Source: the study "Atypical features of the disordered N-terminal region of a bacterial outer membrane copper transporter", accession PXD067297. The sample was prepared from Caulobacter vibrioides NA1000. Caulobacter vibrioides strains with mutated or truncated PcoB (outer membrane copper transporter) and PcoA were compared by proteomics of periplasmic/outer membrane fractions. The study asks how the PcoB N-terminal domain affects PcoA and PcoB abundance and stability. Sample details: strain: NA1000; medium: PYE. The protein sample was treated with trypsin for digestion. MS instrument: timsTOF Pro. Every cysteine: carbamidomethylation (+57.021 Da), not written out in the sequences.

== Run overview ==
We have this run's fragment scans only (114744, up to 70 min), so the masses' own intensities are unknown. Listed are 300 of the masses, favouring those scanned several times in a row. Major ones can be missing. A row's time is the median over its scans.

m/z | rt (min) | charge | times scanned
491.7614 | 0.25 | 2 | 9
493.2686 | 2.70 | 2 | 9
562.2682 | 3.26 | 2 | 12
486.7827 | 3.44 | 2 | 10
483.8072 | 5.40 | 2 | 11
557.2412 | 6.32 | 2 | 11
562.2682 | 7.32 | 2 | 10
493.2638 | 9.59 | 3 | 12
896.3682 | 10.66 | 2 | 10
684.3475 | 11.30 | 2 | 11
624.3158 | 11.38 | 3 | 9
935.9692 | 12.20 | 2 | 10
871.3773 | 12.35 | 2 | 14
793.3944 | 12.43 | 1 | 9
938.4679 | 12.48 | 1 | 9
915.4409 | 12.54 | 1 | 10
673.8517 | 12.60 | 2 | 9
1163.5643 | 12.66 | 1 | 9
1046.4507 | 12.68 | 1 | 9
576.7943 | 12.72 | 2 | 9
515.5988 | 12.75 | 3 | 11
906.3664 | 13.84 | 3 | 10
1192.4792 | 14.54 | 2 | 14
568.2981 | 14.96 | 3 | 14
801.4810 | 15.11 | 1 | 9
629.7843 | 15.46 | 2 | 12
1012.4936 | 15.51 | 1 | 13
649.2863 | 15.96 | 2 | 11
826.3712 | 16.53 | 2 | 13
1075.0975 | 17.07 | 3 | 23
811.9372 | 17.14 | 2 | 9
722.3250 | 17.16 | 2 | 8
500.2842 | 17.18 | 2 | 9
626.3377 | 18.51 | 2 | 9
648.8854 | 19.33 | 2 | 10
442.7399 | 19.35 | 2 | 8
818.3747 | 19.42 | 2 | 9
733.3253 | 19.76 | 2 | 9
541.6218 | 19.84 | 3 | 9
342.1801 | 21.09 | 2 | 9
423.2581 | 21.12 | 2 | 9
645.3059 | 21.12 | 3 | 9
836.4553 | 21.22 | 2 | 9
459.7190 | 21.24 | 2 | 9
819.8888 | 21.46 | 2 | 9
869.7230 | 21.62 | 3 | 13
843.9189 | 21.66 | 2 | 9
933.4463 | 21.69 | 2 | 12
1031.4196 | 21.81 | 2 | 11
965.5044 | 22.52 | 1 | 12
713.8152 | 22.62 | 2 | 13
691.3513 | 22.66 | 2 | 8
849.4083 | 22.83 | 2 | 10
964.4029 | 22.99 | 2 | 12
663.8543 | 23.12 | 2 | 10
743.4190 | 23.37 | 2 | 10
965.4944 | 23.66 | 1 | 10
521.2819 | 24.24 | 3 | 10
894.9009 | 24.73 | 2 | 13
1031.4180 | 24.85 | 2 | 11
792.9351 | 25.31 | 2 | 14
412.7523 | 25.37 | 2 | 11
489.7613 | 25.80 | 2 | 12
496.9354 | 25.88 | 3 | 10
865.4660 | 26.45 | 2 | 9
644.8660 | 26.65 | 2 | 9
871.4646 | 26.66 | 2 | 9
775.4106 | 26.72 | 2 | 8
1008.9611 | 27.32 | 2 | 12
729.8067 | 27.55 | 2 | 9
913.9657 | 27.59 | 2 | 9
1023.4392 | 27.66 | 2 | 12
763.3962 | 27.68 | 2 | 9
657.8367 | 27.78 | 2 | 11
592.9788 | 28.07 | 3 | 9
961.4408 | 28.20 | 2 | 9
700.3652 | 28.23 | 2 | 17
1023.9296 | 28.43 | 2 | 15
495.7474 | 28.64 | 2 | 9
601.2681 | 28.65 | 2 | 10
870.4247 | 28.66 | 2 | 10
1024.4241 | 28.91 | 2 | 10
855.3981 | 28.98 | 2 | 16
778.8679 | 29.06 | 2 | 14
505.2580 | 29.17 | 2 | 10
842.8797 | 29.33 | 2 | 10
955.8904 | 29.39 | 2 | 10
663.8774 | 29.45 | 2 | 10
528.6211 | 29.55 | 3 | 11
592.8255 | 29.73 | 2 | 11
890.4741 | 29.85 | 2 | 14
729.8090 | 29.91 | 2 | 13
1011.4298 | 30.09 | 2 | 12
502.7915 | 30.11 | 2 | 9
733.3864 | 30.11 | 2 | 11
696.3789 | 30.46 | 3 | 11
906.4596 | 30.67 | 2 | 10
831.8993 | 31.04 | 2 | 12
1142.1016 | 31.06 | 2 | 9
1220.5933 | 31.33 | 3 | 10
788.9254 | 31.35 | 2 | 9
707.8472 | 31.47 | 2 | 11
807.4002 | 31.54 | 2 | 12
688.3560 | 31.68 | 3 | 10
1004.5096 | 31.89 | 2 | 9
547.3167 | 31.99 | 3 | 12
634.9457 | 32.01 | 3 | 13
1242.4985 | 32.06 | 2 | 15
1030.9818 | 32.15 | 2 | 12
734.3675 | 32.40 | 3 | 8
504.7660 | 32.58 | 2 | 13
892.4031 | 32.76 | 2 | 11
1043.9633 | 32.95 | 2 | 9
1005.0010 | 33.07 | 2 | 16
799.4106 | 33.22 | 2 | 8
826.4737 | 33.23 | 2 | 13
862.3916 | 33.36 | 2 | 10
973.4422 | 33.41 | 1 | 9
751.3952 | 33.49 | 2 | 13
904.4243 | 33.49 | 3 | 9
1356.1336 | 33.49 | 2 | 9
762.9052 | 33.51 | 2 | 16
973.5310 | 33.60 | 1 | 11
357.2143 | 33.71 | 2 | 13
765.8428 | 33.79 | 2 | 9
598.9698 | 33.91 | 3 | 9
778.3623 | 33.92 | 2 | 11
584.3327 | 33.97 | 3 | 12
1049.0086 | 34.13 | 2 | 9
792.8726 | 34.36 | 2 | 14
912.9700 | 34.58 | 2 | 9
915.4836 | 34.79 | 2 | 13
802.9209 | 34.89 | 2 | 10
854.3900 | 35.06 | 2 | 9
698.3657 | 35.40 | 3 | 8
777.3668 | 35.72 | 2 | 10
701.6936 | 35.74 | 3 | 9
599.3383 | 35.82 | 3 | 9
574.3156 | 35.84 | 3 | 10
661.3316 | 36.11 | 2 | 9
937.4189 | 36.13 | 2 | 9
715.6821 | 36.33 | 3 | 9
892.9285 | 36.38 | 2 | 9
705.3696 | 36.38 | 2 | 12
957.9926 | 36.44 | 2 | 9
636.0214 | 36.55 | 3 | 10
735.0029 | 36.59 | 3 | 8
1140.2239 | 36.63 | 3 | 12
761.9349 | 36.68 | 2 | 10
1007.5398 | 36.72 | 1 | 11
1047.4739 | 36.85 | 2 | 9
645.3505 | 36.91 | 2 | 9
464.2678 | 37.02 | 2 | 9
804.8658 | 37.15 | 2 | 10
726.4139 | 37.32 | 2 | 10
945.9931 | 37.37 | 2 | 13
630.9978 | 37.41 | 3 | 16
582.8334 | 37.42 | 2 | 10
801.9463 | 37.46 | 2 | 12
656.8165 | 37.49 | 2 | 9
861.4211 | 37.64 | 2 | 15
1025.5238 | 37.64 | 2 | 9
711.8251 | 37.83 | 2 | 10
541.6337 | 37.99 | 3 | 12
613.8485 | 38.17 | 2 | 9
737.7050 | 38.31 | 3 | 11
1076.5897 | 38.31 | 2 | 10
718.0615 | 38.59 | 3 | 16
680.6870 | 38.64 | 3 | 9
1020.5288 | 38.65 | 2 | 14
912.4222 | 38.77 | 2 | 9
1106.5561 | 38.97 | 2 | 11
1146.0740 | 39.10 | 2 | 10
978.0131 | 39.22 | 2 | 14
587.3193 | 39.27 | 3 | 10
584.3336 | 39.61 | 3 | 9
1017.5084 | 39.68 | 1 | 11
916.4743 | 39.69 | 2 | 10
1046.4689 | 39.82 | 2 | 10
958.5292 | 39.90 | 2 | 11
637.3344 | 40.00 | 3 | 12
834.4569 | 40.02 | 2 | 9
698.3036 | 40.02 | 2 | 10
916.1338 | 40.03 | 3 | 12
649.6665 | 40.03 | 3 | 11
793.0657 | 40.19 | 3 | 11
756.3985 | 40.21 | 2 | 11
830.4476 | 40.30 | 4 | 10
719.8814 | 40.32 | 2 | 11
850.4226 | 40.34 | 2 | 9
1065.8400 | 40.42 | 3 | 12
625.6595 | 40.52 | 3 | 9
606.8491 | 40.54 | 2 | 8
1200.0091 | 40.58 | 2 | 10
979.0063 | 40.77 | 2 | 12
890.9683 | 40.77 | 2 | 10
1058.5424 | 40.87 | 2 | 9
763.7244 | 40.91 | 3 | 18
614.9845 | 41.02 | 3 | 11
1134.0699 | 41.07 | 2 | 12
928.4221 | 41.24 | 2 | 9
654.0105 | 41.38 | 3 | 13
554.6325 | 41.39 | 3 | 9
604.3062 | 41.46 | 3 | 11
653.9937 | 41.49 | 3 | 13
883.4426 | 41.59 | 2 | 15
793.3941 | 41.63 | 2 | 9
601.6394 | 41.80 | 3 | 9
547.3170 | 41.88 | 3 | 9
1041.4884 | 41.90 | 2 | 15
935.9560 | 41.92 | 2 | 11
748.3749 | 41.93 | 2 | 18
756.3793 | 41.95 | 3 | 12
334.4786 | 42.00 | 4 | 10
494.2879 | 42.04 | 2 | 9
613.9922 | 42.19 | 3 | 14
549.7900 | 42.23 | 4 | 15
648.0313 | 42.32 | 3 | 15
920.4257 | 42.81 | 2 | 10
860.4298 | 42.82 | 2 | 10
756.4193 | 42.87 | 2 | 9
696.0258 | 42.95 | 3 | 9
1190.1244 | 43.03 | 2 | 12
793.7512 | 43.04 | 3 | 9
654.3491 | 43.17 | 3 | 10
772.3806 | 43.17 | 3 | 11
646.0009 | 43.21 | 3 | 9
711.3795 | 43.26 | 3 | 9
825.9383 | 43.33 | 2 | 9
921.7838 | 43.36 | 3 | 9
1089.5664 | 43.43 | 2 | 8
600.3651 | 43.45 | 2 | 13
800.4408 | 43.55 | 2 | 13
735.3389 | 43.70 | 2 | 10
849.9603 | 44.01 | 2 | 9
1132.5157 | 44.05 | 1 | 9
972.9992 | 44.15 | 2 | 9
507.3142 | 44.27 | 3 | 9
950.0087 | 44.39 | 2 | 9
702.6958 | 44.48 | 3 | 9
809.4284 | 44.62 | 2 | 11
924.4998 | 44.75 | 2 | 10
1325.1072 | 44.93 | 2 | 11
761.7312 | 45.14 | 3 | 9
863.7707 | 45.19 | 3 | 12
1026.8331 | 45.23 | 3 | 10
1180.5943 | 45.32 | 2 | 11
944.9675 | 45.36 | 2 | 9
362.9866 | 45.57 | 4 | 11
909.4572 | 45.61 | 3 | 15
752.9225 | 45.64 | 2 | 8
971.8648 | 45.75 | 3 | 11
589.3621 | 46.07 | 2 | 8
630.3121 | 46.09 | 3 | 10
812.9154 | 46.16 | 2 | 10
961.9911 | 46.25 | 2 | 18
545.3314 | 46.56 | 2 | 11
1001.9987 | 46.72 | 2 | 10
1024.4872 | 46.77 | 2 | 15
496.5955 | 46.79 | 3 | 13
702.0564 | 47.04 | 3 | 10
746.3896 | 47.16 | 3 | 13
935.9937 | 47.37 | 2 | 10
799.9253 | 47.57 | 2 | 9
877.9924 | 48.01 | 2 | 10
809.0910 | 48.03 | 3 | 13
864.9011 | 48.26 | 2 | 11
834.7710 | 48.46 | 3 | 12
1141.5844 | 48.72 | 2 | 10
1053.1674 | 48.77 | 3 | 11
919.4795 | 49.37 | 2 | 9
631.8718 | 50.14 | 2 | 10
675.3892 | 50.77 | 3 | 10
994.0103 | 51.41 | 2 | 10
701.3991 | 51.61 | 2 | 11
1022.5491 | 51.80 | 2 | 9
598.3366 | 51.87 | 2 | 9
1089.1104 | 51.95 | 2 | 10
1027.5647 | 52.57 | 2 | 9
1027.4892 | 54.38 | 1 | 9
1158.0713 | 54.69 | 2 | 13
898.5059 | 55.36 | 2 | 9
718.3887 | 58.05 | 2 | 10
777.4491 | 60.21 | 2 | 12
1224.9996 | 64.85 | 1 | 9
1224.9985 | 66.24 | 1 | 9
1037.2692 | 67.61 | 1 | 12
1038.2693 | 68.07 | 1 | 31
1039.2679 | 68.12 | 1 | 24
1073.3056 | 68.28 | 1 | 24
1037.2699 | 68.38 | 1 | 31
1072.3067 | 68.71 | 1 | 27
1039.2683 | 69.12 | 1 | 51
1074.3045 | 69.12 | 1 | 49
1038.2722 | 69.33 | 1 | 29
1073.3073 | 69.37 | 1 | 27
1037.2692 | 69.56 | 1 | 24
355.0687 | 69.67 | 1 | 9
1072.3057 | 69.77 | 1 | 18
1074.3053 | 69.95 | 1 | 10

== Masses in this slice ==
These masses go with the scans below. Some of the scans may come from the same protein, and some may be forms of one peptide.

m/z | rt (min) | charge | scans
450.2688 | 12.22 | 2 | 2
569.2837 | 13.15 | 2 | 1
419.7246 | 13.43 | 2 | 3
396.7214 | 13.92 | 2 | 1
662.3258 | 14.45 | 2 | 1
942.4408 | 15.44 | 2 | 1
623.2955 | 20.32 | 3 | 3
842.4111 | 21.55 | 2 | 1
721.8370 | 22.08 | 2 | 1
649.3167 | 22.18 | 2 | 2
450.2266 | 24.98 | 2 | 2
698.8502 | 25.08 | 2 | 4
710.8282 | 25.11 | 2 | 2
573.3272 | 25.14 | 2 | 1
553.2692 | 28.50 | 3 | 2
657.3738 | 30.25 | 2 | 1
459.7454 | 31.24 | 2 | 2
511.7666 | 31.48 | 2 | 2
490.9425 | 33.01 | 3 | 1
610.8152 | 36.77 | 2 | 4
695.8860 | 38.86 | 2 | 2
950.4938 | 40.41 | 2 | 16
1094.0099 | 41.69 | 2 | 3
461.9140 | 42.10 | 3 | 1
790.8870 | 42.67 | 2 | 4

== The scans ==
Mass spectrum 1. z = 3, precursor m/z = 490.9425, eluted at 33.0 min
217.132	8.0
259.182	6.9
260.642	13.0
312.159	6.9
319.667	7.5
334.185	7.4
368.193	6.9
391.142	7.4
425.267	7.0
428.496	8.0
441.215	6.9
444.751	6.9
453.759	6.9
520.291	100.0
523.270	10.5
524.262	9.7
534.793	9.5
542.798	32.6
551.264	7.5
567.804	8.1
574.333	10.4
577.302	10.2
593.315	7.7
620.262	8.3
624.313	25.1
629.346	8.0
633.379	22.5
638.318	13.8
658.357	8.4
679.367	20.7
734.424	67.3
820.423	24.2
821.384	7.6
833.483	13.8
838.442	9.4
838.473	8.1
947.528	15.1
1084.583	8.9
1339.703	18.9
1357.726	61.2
Ranking:
1. ITATHNVTLPFTR (prob. 99%)
Protein: Alpha-glucosidase (CCNA_00838, A0A0H3C6M8)
Peak identities: {"y4++": 260.642, "b6++": 319.667, "y4": 520.291, "y9++": 542.798, "y10++": 593.315, "y5": 633.379, "b6": 638.318, "y12++": 679.367, "y6": 734.424, "b8-H2O": 820.423, "y7": 833.483, "b8": 838.442, "y8": 947.528, "y9": 1084.583, "y12-H2O": 1339.703, "y12": 1357.726}

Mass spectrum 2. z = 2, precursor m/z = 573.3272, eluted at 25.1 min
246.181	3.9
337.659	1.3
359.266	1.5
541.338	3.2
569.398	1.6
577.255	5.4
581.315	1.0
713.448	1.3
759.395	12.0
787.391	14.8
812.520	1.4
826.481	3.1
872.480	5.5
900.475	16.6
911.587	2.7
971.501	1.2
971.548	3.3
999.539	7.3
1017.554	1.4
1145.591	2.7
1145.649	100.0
Ranking:
1. YRPCPLLVK (prob. 99%)
Protein: 3-hydroxybutyryl-CoA dehydrogenase (CCNA_00752, A0A0H3C7Q1)
Peak identities: {"y2": 246.181, "b5++": 337.659, "y3": 359.266, "y5": 569.398, "b4": 577.255, "PCPLL internal": 581.315, "a6": 759.395, "b6": 787.391, "y7": 826.481, "a7": 872.480, "b7": 900.475, "a8": 971.548, "b8": 999.539, "precursor": 1145.649}

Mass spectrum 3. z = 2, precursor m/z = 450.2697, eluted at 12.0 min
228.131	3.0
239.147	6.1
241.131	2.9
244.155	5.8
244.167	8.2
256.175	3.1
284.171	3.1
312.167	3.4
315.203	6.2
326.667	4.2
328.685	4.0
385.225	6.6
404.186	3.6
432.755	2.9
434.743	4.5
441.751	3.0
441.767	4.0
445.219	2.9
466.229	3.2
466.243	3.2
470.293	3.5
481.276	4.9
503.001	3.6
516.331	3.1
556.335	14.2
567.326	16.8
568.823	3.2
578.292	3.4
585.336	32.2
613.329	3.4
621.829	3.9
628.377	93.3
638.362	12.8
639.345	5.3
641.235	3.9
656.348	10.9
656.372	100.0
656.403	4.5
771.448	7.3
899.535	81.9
Ranking:
1. VRELSAPK (prob. 95%)
Protein: Lipoprotein (CCNA_03168, A0A0H3CE45)
Peak identities: {"b2-NH3": 239.147, "y2": 244.167, "b2": 256.175, "b5-H2O++": 284.171, "y3": 315.203, "b6++": 328.685, "b3": 385.225, "precursor-NH3++": 441.751, "b4-NH3": 481.276, "b5-H2O": 567.326, "b5": 585.336, "a6": 628.377, "b6-H2O": 638.362, "b6-NH3": 639.345, "b6": 656.372, "precursor": 899.535}

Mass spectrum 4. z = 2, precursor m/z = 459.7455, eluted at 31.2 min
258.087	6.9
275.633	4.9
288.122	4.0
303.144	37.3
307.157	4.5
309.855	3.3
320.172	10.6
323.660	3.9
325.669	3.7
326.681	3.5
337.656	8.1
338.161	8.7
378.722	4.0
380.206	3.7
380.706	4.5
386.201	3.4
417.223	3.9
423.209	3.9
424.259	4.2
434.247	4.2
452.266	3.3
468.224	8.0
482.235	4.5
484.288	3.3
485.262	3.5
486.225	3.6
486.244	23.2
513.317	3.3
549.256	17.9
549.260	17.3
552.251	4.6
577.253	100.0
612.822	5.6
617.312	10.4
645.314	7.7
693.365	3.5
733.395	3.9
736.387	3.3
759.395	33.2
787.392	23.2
Against scan 2, this peptide measures about 227.16 Da lighter. Recurring here: scan 2's b4, b5++ and b6.
Ranking:
1. YRPCPLL (prob. 90%)
Protein: 3-hydroxybutyryl-CoA dehydrogenase (CCNA_00752, A0A0H3C7Q1)
Peak identities: {"b2-NH3": 303.144, "b2": 320.172, "b5++": 337.656, "b3": 417.223, "PCPL internal": 468.224, "a4": 549.260, "b4": 577.253, "a6": 759.395, "b6": 787.392}

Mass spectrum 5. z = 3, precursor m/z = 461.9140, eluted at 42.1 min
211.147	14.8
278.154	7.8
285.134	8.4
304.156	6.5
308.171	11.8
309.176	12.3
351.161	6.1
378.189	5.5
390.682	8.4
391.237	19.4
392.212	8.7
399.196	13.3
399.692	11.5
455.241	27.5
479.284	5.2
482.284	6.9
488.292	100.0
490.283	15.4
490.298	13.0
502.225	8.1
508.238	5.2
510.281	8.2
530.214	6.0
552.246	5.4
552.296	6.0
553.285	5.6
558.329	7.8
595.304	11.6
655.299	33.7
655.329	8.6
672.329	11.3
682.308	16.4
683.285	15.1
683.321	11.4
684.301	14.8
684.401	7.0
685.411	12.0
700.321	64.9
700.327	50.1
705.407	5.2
Ranking:
1. GLHFMNPVPLMK (prob. 99%)
Protein: 3-hydroxybutyryl-CoA dehydrogenase (CCNA_00752, A0A0H3C7Q1)
Peak identities: {"PL internal": 211.147, "y2": 278.154, "HF internal": 285.134, "b3": 308.171, "b7-NH3++": 390.682, "y3": 391.237, "b7++": 399.196, "b4": 455.241, "y4": 488.292, "a6": 672.329, "b6-H2O": 682.308, "b6-NH3": 683.285, "y6": 684.401, "b6": 700.321}

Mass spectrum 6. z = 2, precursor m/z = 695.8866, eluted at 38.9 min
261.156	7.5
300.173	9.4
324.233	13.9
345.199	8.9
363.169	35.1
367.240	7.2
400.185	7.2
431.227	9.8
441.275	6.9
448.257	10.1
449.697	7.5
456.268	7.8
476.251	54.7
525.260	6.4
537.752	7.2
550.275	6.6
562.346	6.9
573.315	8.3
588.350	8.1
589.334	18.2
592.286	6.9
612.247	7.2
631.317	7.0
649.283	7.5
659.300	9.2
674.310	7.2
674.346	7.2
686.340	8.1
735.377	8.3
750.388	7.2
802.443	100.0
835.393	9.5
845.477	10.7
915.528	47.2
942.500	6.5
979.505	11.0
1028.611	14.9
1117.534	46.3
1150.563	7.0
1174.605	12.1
Ranking:
1. SQFILPTVQTTR (prob. 90%)
Protein: Alpha-glucosidase (CCNA_00838, A0A0H3C6M8)
Peak identities: {"b3": 363.169, "a4": 448.257, "b4": 476.251, "b5": 589.334, "y7": 802.443, "y8": 915.528, "y9": 1028.611}

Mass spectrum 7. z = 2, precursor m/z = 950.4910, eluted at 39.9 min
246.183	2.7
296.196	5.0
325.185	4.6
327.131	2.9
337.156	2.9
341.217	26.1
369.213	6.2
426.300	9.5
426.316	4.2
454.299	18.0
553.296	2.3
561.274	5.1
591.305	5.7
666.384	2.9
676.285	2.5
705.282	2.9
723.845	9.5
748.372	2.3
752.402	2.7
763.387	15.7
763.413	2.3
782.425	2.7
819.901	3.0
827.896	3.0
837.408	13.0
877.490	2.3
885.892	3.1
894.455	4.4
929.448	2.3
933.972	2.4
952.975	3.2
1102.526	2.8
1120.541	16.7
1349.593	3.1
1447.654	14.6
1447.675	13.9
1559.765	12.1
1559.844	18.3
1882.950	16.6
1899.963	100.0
Ranking:
1. LLNLPDNPPTAYDETVK (prob. 99%)
Protein: Lipoprotein (CCNA_03168, A0A0H3CE45)
Peak identities: {"y2": 246.183, "PDN internal": 327.131, "b3": 341.217, "b4": 454.299, "y5": 591.305, "b6": 666.384, "y13++": 723.845, "b7-NH3": 763.387, "y15++": 837.408, "b8": 877.490, "y10-H2O": 1102.526, "y10": 1120.541, "y14": 1559.765}

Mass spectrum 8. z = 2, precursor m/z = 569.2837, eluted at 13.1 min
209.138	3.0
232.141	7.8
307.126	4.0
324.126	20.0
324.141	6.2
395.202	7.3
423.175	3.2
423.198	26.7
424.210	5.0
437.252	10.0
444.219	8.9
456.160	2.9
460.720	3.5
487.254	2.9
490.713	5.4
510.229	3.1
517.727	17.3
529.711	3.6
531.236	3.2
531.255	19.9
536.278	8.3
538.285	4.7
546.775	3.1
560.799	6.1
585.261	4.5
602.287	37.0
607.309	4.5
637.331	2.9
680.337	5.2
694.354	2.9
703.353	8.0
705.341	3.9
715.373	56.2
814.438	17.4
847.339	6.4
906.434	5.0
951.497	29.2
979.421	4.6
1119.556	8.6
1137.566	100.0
Ranking:
1. ADHVIASPDGR (prob. 99%)
Protein: Alpha-glucosidase (CCNA_00838, A0A0H3C6M8)
Peak identities: {"y2": 232.141, "b3": 324.126, "a4": 395.202, "b4": 423.198, "y4": 444.219, "y5": 531.255, "b5": 536.278, "y6-NH3": 585.261, "y6": 602.287, "b6": 607.309, "b7": 694.354, "y7": 715.373, "y8": 814.438, "b9": 906.434, "y9": 951.497, "precursor": 1137.566}

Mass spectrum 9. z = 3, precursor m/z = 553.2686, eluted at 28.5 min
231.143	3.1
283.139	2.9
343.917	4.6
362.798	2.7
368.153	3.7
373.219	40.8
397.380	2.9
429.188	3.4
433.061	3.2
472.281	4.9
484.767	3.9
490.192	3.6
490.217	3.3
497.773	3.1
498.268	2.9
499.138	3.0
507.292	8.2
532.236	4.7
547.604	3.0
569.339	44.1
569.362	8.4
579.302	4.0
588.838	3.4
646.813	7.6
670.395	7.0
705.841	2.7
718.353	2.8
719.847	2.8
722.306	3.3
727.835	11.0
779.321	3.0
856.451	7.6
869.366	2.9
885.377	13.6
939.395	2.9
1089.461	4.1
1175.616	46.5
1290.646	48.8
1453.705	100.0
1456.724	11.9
Ranking:
1. GFYDYRGETPVPTR (prob. 99%)
Protein: 3-hydroxybutyryl-CoA dehydrogenase (CCNA_00752, A0A0H3C7Q1)
Peak identities: {"y3": 373.219, "y9-H2O++": 497.773, "y9-NH3++": 498.268, "y5": 569.339, "y10-H2O++": 579.302, "y12-H2O++": 718.353, "y8": 856.451, "b9": 1089.461, "y10": 1175.616, "y11": 1290.646, "y12": 1453.705}

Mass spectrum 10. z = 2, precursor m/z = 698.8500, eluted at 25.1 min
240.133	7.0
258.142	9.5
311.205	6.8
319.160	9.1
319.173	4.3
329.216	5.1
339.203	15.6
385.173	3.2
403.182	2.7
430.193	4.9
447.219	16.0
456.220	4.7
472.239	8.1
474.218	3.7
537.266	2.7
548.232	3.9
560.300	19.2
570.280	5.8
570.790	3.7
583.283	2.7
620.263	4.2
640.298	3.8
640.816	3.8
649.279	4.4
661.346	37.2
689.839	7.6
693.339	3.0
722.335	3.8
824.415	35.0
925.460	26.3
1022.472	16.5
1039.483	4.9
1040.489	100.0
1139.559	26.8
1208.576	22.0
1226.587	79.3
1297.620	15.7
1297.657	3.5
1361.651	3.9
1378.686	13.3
Ranking:
1. VASVDTYTLQDGK (prob. 99%)
Protein: Beta-barrel assembly machine (BAM) protein BamE (bamE, A0A0H3C826)
Peak identities: {"b3-H2O": 240.133, "b3": 258.142, "y3": 319.160, "b4-H2O": 339.203, "SVDT internal": 403.182, "y4-NH3": 430.193, "y4": 447.219, "b5": 472.239, "y5": 560.300, "y10++": 570.280, "y6": 661.346, "precursor-H2O++": 689.839, "y7": 824.415, "y8": 925.460, "y9-H2O": 1022.472, "y9": 1040.489, "y10": 1139.559, "y11-H2O": 1208.576, "y11": 1226.587, "y12": 1297.620}

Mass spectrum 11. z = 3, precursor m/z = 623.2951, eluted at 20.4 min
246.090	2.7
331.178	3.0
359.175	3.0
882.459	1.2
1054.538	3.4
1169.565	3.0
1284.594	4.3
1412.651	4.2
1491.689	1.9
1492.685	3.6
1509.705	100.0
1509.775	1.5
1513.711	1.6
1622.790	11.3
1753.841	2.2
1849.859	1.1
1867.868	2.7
Ranking:
1. GGMLPQDDTAPGQRPGDR (prob. 90%)
Protein: Beta-barrel assembly machine (BAM) protein BamE (bamE, A0A0H3C826)
Peak identities: {"b3": 246.090, "a4": 331.178, "b4": 359.175, "y8": 882.459, "y10": 1054.538, "y11": 1169.565, "y12": 1284.594, "y13": 1412.651, "y14-H2O": 1491.689, "y14-NH3": 1492.685, "y14": 1509.705, "y15": 1622.790, "y16": 1753.841, "precursor": 1867.868}

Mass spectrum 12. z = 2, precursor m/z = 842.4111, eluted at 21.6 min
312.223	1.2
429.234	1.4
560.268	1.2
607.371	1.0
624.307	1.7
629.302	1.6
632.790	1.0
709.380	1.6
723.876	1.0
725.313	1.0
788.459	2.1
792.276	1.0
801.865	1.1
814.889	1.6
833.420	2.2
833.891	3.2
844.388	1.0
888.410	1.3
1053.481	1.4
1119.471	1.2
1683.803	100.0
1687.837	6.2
Ranking: not identified

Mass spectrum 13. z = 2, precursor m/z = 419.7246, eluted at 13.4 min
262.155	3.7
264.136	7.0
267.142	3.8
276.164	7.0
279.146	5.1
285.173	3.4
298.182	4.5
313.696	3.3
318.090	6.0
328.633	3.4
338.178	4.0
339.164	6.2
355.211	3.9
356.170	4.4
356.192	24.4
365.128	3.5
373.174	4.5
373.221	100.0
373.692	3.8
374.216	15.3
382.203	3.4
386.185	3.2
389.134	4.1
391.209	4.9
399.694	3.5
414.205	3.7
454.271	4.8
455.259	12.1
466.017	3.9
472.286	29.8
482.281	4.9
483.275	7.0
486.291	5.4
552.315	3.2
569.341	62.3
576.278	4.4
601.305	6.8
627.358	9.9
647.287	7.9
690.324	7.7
Ranking:
1. GET(-h2o)PVPTR (prob. 55%)
2. GE(-h2o)TPVPTR (prob. 35%)
The doubt is over which residue is modified.
Protein: 3-hydroxybutyryl-CoA dehydrogenase (CCNA_00752, A0A0H3C7Q1)
Peak identities (best match): {"y2": 276.164, "y5++": 285.173, "y3-H2O": 355.211, "y3-NH3": 356.192, "y3": 373.221, "y7-H2O++": 382.203, "y7++": 391.209, "y4-H2O": 454.271, "y4-NH3": 455.259, "y4": 472.286, "y5-NH3": 552.315, "y5": 569.341}

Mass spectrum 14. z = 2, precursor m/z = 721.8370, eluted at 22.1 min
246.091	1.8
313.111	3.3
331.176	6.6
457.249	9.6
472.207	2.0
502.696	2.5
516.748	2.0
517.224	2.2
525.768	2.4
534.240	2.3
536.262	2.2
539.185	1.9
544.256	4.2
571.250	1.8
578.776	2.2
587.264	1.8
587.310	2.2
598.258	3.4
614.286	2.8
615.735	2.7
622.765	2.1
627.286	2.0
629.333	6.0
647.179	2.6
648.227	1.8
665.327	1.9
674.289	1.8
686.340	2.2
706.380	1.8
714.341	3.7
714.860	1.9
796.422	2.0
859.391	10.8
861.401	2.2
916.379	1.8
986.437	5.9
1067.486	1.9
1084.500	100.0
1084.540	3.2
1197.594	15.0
Compared with scan 11, this peptide measures about 425.20 Da lighter. Recurring here: that scan's b3. Moved by the same mass: that scan's y8 to 457.249 (y4 here), y10 to 629.333 (y6 here), y12 to 859.391 (y8 here), y14 to 1084.500 (y10 here), y15 to 1197.594 (y11 here).
Ranking:
1. GGMLPQDDTAPGQR (prob. 90%)
Protein: Beta-barrel assembly machine (BAM) protein BamE (bamE, A0A0H3C826)
Peak identities: {"b3": 246.091, "y4": 457.249, "y10-NH3++": 534.240, "y6": 629.333, "y8": 859.391, "b10": 986.437, "y10-NH3": 1067.486, "y10": 1084.500, "y11": 1197.594}

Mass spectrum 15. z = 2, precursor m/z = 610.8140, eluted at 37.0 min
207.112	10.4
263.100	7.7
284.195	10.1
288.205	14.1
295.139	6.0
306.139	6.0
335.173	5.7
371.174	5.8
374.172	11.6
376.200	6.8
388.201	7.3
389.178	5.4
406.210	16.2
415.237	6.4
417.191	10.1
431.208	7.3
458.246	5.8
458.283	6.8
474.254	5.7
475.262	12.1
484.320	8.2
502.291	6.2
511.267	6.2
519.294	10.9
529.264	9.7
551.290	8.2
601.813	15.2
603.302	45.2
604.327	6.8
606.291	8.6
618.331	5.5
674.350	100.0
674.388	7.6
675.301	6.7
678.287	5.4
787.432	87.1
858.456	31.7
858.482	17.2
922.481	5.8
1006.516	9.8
Ranking:
1. GASFALAEADLR (prob. 90%)
Protein: Alpha-glucosidase (CCNA_00838, A0A0H3C6M8)
Peak identities: {"y2": 288.205, "precursor-H2O++": 601.813, "y5": 603.302, "b7": 618.331, "y6": 674.350, "y7": 787.432, "y8": 858.456}

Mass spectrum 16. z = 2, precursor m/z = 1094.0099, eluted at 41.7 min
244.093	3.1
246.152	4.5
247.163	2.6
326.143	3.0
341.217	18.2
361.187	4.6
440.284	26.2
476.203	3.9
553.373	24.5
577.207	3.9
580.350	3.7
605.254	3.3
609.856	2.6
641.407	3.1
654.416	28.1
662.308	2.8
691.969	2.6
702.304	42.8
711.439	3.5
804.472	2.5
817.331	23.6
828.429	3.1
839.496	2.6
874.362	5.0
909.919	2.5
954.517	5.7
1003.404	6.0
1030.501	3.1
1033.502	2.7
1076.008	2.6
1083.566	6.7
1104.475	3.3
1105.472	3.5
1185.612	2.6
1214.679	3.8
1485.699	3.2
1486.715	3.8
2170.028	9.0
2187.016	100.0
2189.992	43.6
Ranking:
1. GAVLVITGQDETWDPEDDAR (prob. 99%)
Protein: Lipoprotein (CCNA_03168, A0A0H3CE45)
Peak identities: {"QD internal": 244.093, "y2": 246.152, "b4": 341.217, "y3": 361.187, "b5": 440.284, "y4": 476.203, "b6": 553.373, "y5": 605.254, "b7": 654.416, "y6": 702.304, "b8": 711.439, "y7": 817.331, "b9": 839.496, "y15++": 874.362, "b10": 954.517, "y8": 1003.404, "b11": 1083.566, "y9": 1104.475, "y9 M+1": 1105.472, "b14": 1485.699, "precursor": 2187.016}

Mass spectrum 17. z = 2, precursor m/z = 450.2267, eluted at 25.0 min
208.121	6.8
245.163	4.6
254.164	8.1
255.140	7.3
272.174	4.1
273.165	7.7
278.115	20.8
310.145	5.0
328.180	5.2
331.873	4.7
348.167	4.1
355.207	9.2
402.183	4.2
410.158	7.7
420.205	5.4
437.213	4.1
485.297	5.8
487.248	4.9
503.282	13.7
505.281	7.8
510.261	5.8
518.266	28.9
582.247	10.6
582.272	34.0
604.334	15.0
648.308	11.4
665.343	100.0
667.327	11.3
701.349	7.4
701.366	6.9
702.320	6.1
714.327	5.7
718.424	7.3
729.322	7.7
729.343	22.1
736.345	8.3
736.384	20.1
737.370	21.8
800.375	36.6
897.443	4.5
Ranking:
1. VAFYM(ox)PR (prob. 99%)
Protein: Beta-barrel assembly machine (BAM) protein BamE (bamE, A0A0H3C826)
Peak identities: {"y2-H2O": 254.164, "y2": 272.174, "y3-CH4SO": 355.207, "y3-NH3": 402.183, "y4": 582.272, "y5-CH4SO": 665.343, "y5": 729.343, "y6": 800.375}

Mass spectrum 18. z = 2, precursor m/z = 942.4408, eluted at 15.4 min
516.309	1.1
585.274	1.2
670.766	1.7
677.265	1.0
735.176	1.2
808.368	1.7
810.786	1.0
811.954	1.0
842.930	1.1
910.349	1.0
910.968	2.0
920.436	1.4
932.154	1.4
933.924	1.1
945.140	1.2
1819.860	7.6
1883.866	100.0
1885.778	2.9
Ranking:
1. GGM(ox)LPQDDTAPGQRPGDR (prob. 60%)
Protein: Beta-barrel assembly machine (BAM) protein BamE (bamE, A0A0H3C826), if the peptide is right
Peak identities: {"precursor-NH3++": 933.924, "precursor": 1883.866}

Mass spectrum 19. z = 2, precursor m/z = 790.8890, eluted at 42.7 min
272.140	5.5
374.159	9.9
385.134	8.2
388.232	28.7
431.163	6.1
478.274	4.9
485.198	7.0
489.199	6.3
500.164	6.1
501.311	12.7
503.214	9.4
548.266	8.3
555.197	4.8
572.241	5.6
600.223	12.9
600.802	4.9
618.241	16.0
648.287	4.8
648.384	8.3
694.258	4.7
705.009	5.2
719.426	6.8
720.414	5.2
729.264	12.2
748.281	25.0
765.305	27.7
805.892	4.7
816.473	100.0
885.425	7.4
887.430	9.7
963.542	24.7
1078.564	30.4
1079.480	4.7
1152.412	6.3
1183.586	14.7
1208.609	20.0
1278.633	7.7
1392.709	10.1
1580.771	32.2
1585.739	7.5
Ranking:
1. TSNAEDFPAFIVNR (prob. 99%)
Protein: 3-hydroxybutyryl-CoA dehydrogenase (CCNA_00752, A0A0H3C7Q1)
Peak identities: {"y2-NH3": 272.140, "y3": 388.232, "b5-H2O": 485.198, "EDFP internal": 489.199, "y4": 501.311, "b5": 503.214, "b6-H2O": 600.223, "b6": 618.241, "y5": 648.384, "y6": 719.426, "b7-NH3": 748.281, "b7": 765.305, "y7": 816.473, "y8": 963.542, "y9": 1078.564, "y11": 1278.633, "y12": 1392.709, "precursor": 1580.771}

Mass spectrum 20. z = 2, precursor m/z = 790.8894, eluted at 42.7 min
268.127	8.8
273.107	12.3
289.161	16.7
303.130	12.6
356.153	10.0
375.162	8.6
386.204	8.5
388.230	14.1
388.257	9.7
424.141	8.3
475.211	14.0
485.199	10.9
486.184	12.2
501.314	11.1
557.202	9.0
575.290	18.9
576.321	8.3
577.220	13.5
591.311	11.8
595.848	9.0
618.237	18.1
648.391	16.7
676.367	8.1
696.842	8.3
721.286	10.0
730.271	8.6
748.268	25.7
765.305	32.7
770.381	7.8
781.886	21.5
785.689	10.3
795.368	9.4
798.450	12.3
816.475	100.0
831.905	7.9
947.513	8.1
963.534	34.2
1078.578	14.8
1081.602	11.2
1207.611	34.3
Same precursor as scan 19 and at about the same time. Recurring here: that scan's b6, b7, y3, y4, y5, y7, y8 and y9.
Ranking:
1. TSNAEDFPAFIVNR (prob. 99%)
Protein: 3-hydroxybutyryl-CoA dehydrogenase (CCNA_00752, A0A0H3C7Q1)
Peak identities: {"y2": 289.161, "b3": 303.130, "b4-H2O": 356.153, "y3": 388.230, "b5-H2O": 485.199, "b5-NH3": 486.184, "y4": 501.314, "b6": 618.237, "y5": 648.391, "y12++": 696.842, "b7-NH3": 748.268, "b7": 765.305, "precursor-H2O++": 781.886, "y7": 816.475, "y8": 963.534, "y9": 1078.578, "y10": 1207.611}

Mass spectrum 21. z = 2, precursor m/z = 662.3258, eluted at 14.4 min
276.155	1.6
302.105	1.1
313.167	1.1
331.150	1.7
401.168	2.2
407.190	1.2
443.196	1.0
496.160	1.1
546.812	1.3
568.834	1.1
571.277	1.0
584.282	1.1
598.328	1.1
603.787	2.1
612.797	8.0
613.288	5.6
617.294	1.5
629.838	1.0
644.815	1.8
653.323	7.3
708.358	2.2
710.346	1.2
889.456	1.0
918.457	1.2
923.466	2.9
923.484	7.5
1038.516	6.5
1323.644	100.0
Ranking:
1. VGEDSKSTLMEK (prob. 99%)
Protein: Beta-barrel assembly machine (BAM) protein BamE (bamE, A0A0H3C826)
Peak identities: {"y2": 276.155, "b4": 401.168, "y3": 407.190, "y10++": 584.282, "y11-H2O++": 603.787, "y11++": 612.797, "precursor-H2O++": 653.323, "y6": 708.358, "y8": 923.484, "y9": 1038.516, "precursor": 1323.644}

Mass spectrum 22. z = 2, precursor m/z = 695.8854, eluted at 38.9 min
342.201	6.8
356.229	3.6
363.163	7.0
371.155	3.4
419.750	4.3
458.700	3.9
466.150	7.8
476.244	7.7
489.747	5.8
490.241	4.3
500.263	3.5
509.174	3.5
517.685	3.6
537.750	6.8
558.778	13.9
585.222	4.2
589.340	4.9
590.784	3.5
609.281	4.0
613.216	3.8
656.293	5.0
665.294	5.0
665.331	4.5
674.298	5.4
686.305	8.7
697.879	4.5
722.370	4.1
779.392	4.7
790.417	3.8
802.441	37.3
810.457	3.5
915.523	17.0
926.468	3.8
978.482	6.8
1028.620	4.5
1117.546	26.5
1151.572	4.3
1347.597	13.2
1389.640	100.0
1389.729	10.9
The same precursor as scan 6 and at about the same time. Shared peaks include that scan's b3, b4, b5, y7, y8 and y9.
Ranking:
1. SQFILPTVQTTR (prob. 90%)
Protein: Alpha-glucosidase (CCNA_00838, A0A0H3C6M8)
Peak identities: {"b3": 363.163, "b4": 476.244, "b5": 589.340, "y7": 802.441, "y8": 915.523, "y9": 1028.620}

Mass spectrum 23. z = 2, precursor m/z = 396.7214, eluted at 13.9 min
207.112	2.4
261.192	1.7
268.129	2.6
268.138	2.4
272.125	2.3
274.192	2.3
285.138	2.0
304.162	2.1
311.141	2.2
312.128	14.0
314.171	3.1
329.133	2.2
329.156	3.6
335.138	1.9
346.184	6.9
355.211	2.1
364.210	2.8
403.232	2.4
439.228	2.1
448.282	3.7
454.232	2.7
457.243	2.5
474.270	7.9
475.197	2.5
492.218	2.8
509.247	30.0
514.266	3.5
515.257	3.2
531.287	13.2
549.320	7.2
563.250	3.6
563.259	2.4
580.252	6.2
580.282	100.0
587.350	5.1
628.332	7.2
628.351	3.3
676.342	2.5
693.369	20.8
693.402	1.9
Ranking:
1. VIAYNGR (prob. 99%)
Protein: Beta-barrel assembly machine (BAM) protein BamE (bamE, A0A0H3C826)
Peak identities: {"y3-NH3": 329.156, "YNG internal": 335.138, "y3": 346.184, "y4-NH3": 492.218, "y4": 509.247, "y5-NH3": 563.259, "y5": 580.282, "y6-NH3": 676.342, "y6": 693.369}

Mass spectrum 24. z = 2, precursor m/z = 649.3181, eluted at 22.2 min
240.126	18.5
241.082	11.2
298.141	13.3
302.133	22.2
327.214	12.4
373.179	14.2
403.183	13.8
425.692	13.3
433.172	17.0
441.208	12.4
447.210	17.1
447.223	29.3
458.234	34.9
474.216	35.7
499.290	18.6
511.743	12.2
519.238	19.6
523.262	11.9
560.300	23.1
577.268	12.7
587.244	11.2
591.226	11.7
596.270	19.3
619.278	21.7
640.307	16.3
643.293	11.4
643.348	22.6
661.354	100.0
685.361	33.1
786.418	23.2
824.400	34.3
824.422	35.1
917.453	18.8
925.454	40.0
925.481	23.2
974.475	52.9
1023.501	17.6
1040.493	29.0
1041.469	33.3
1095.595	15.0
Relative to scan 10, the neutral mass is about 99.06 Da lighter. The peaks in common include that scan's y4, y5, y6, y7, y8 and y9. Moved by the same mass: scan 10's b5 to 373.179 (b4 here).
Ranking:
1. ASVDTYTLQDGK (prob. 99%)
Protein: Beta-barrel assembly machine (BAM) protein BamE (bamE, A0A0H3C826)
Peak identities: {"y3-NH3": 302.133, "b4": 373.179, "SVDT internal": 403.183, "y4": 447.223, "b5": 474.216, "y9-H2O++": 511.743, "y5": 560.300, "b6-H2O": 619.278, "precursor-H2O++": 640.307, "y6-H2O": 643.348, "y6": 661.354, "y7": 824.422, "y8": 925.454, "y9": 1040.493}

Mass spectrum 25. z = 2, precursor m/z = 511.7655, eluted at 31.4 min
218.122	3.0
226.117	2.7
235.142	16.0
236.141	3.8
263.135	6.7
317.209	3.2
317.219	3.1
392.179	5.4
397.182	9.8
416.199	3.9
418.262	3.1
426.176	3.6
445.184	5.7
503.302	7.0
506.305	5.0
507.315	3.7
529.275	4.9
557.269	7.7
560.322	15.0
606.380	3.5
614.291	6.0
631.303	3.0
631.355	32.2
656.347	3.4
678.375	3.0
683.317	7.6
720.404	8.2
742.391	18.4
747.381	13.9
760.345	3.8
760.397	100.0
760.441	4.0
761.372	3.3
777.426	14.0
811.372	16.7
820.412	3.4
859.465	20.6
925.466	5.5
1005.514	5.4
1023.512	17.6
Ranking:
1. YVEAGWLGK (prob. 99%)
Protein: 3-hydroxybutyryl-CoA dehydrogenase (CCNA_00752, A0A0H3C7Q1)
Peak identities: {"a2": 235.142, "b2": 263.135, "y3": 317.219, "b3": 392.179, "y4": 503.302, "y5": 560.322, "y6": 631.355, "y7-H2O": 742.391, "y7": 760.397, "y8": 859.465}

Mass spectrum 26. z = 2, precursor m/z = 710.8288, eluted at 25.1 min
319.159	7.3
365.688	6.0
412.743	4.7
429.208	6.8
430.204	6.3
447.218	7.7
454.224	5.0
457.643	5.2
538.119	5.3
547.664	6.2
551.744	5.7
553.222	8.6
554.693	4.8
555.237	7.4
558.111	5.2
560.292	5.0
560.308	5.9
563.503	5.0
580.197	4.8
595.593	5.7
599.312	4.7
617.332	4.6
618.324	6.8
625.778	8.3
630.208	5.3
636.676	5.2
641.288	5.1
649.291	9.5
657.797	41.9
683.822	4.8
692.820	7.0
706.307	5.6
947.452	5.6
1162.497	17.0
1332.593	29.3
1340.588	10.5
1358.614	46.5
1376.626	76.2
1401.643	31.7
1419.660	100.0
Ranking:
1. VASVDTYTLQDGK with an aluminium ion in place of three protons (+23.958 Da); the site is not settled (prob. 40%)
Protein: Beta-barrel assembly machine (BAM) protein BamE (bamE, A0A0H3C826), if the peptide is right
Peak identities: {"y3": 319.159, "y4-H2O": 429.208, "y4": 447.218, "y8-H2O++": 454.224, "y5": 560.308, "y11++": 625.778}

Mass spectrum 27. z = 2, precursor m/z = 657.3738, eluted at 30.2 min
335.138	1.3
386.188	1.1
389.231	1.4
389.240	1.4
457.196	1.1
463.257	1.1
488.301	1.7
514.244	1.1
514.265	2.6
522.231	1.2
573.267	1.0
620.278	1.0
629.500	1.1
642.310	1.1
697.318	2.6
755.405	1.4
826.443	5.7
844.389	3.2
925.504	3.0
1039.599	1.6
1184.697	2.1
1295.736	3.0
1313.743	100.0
Ranking:
1. ERIDAGIAVIEK (prob. 90%)
Protein: 3-hydroxybutyryl-CoA dehydrogenase (CCNA_00752, A0A0H3C7Q1)
Peak identities: {"y3": 389.240, "b9++": 463.257, "y4": 488.301, "b4": 514.265, "b6": 642.310, "b7": 755.405, "b8": 826.443, "b9": 925.504, "y11": 1184.697, "precursor": 1313.743}

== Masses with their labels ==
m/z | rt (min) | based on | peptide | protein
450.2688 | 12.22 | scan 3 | VRELSAPK | Lipoprotein (A0A0H3CE45)
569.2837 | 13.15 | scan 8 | ADHVIASPDGR | Alpha-glucosidase (A0A0H3C6M8)
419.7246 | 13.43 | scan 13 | GET(-h2o)PVPTR (site uncertain) | 3-hydroxybutyryl-CoA dehydrogenase (A0A0H3C7Q1)
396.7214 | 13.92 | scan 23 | VIAYNGR | bamE
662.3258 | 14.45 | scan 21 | VGEDSKSTLMEK | bamE
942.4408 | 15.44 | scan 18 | GGM(ox)LPQDDTAPGQRPGDR (uncertain) | bamE, if the peptide is right
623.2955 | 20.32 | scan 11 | GGMLPQDDTAPGQRPGDR | bamE
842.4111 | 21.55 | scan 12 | unlabelled | -
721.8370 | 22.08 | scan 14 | GGMLPQDDTAPGQR | bamE
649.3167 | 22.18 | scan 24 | ASVDTYTLQDGK | bamE
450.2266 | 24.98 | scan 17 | VAFYM(ox)PR | bamE
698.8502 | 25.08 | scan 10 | VASVDTYTLQDGK | bamE
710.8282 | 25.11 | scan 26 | VASVDTYTLQDGK and an aluminium ion in place of three protons (+23.958 Da), position not fixed by the fragments (only a guess) | bamE, if the peptide is right
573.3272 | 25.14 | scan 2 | YRPCPLLVK | 3-hydroxybutyryl-CoA dehydrogenase (A0A0H3C7Q1)
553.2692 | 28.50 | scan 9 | GFYDYRGETPVPTR | 3-hydroxybutyryl-CoA dehydrogenase (A0A0H3C7Q1)
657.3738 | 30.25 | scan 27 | ERIDAGIAVIEK | 3-hydroxybutyryl-CoA dehydrogenase (A0A0H3C7Q1)
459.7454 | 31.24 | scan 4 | YRPCPLL | 3-hydroxybutyryl-CoA dehydrogenase (A0A0H3C7Q1)
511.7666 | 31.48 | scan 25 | YVEAGWLGK | 3-hydroxybutyryl-CoA dehydrogenase (A0A0H3C7Q1)
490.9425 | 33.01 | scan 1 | ITATHNVTLPFTR | Alpha-glucosidase (A0A0H3C6M8)
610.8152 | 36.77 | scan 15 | GASFALAEADLR | Alpha-glucosidase (A0A0H3C6M8)
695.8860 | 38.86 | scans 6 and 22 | SQFILPTVQTTR | Alpha-glucosidase (A0A0H3C6M8)
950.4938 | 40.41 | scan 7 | LLNLPDNPPTAYDETVK | Lipoprotein (A0A0H3CE45)
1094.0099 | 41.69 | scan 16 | GAVLVITGQDETWDPEDDAR | Lipoprotein (A0A0H3CE45)
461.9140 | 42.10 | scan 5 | GLHFMNPVPLMK | 3-hydroxybutyryl-CoA dehydrogenase (A0A0H3C7Q1)
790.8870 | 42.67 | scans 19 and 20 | TSNAEDFPAFIVNR | 3-hydroxybutyryl-CoA dehydrogenase (A0A0H3C7Q1)

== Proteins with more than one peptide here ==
- Scans 1, 6, 8, 15 and 22: 4 peptides of Alpha-glucosidase (CCNA_00838, A0A0H3C6M8). These scans cover residues 27-37, 209-220, 477-489 and 512-523 of its 657 residues.
- Scans 2, 4, 5, 9, 13, 19, 20, 25 and 27: 8 peptides of 3-hydroxybutyryl-CoA dehydrogenase (CCNA_00752, A0A0H3C7Q1). These scans cover residues 38-49, 139-150, 179-192, 257-274 and 279-292 of its 292 residues.
- Scans 3, 7 and 16: 3 peptides of Lipoprotein (CCNA_03168, A0A0H3CE45). These scans cover residues 158-177, 249-256 and 259-275 of its 283 residues.
- Scans 10, 11, 14, 17, 21, 23 and 24: 7 peptides of Beta-barrel assembly machine (BAM) protein BamE (bamE, A0A0H3C826). These scans cover residues 42-53, 78-84, 102-121 and 143-160 of its 160 residues. Scans 18 and 26 may belong here too.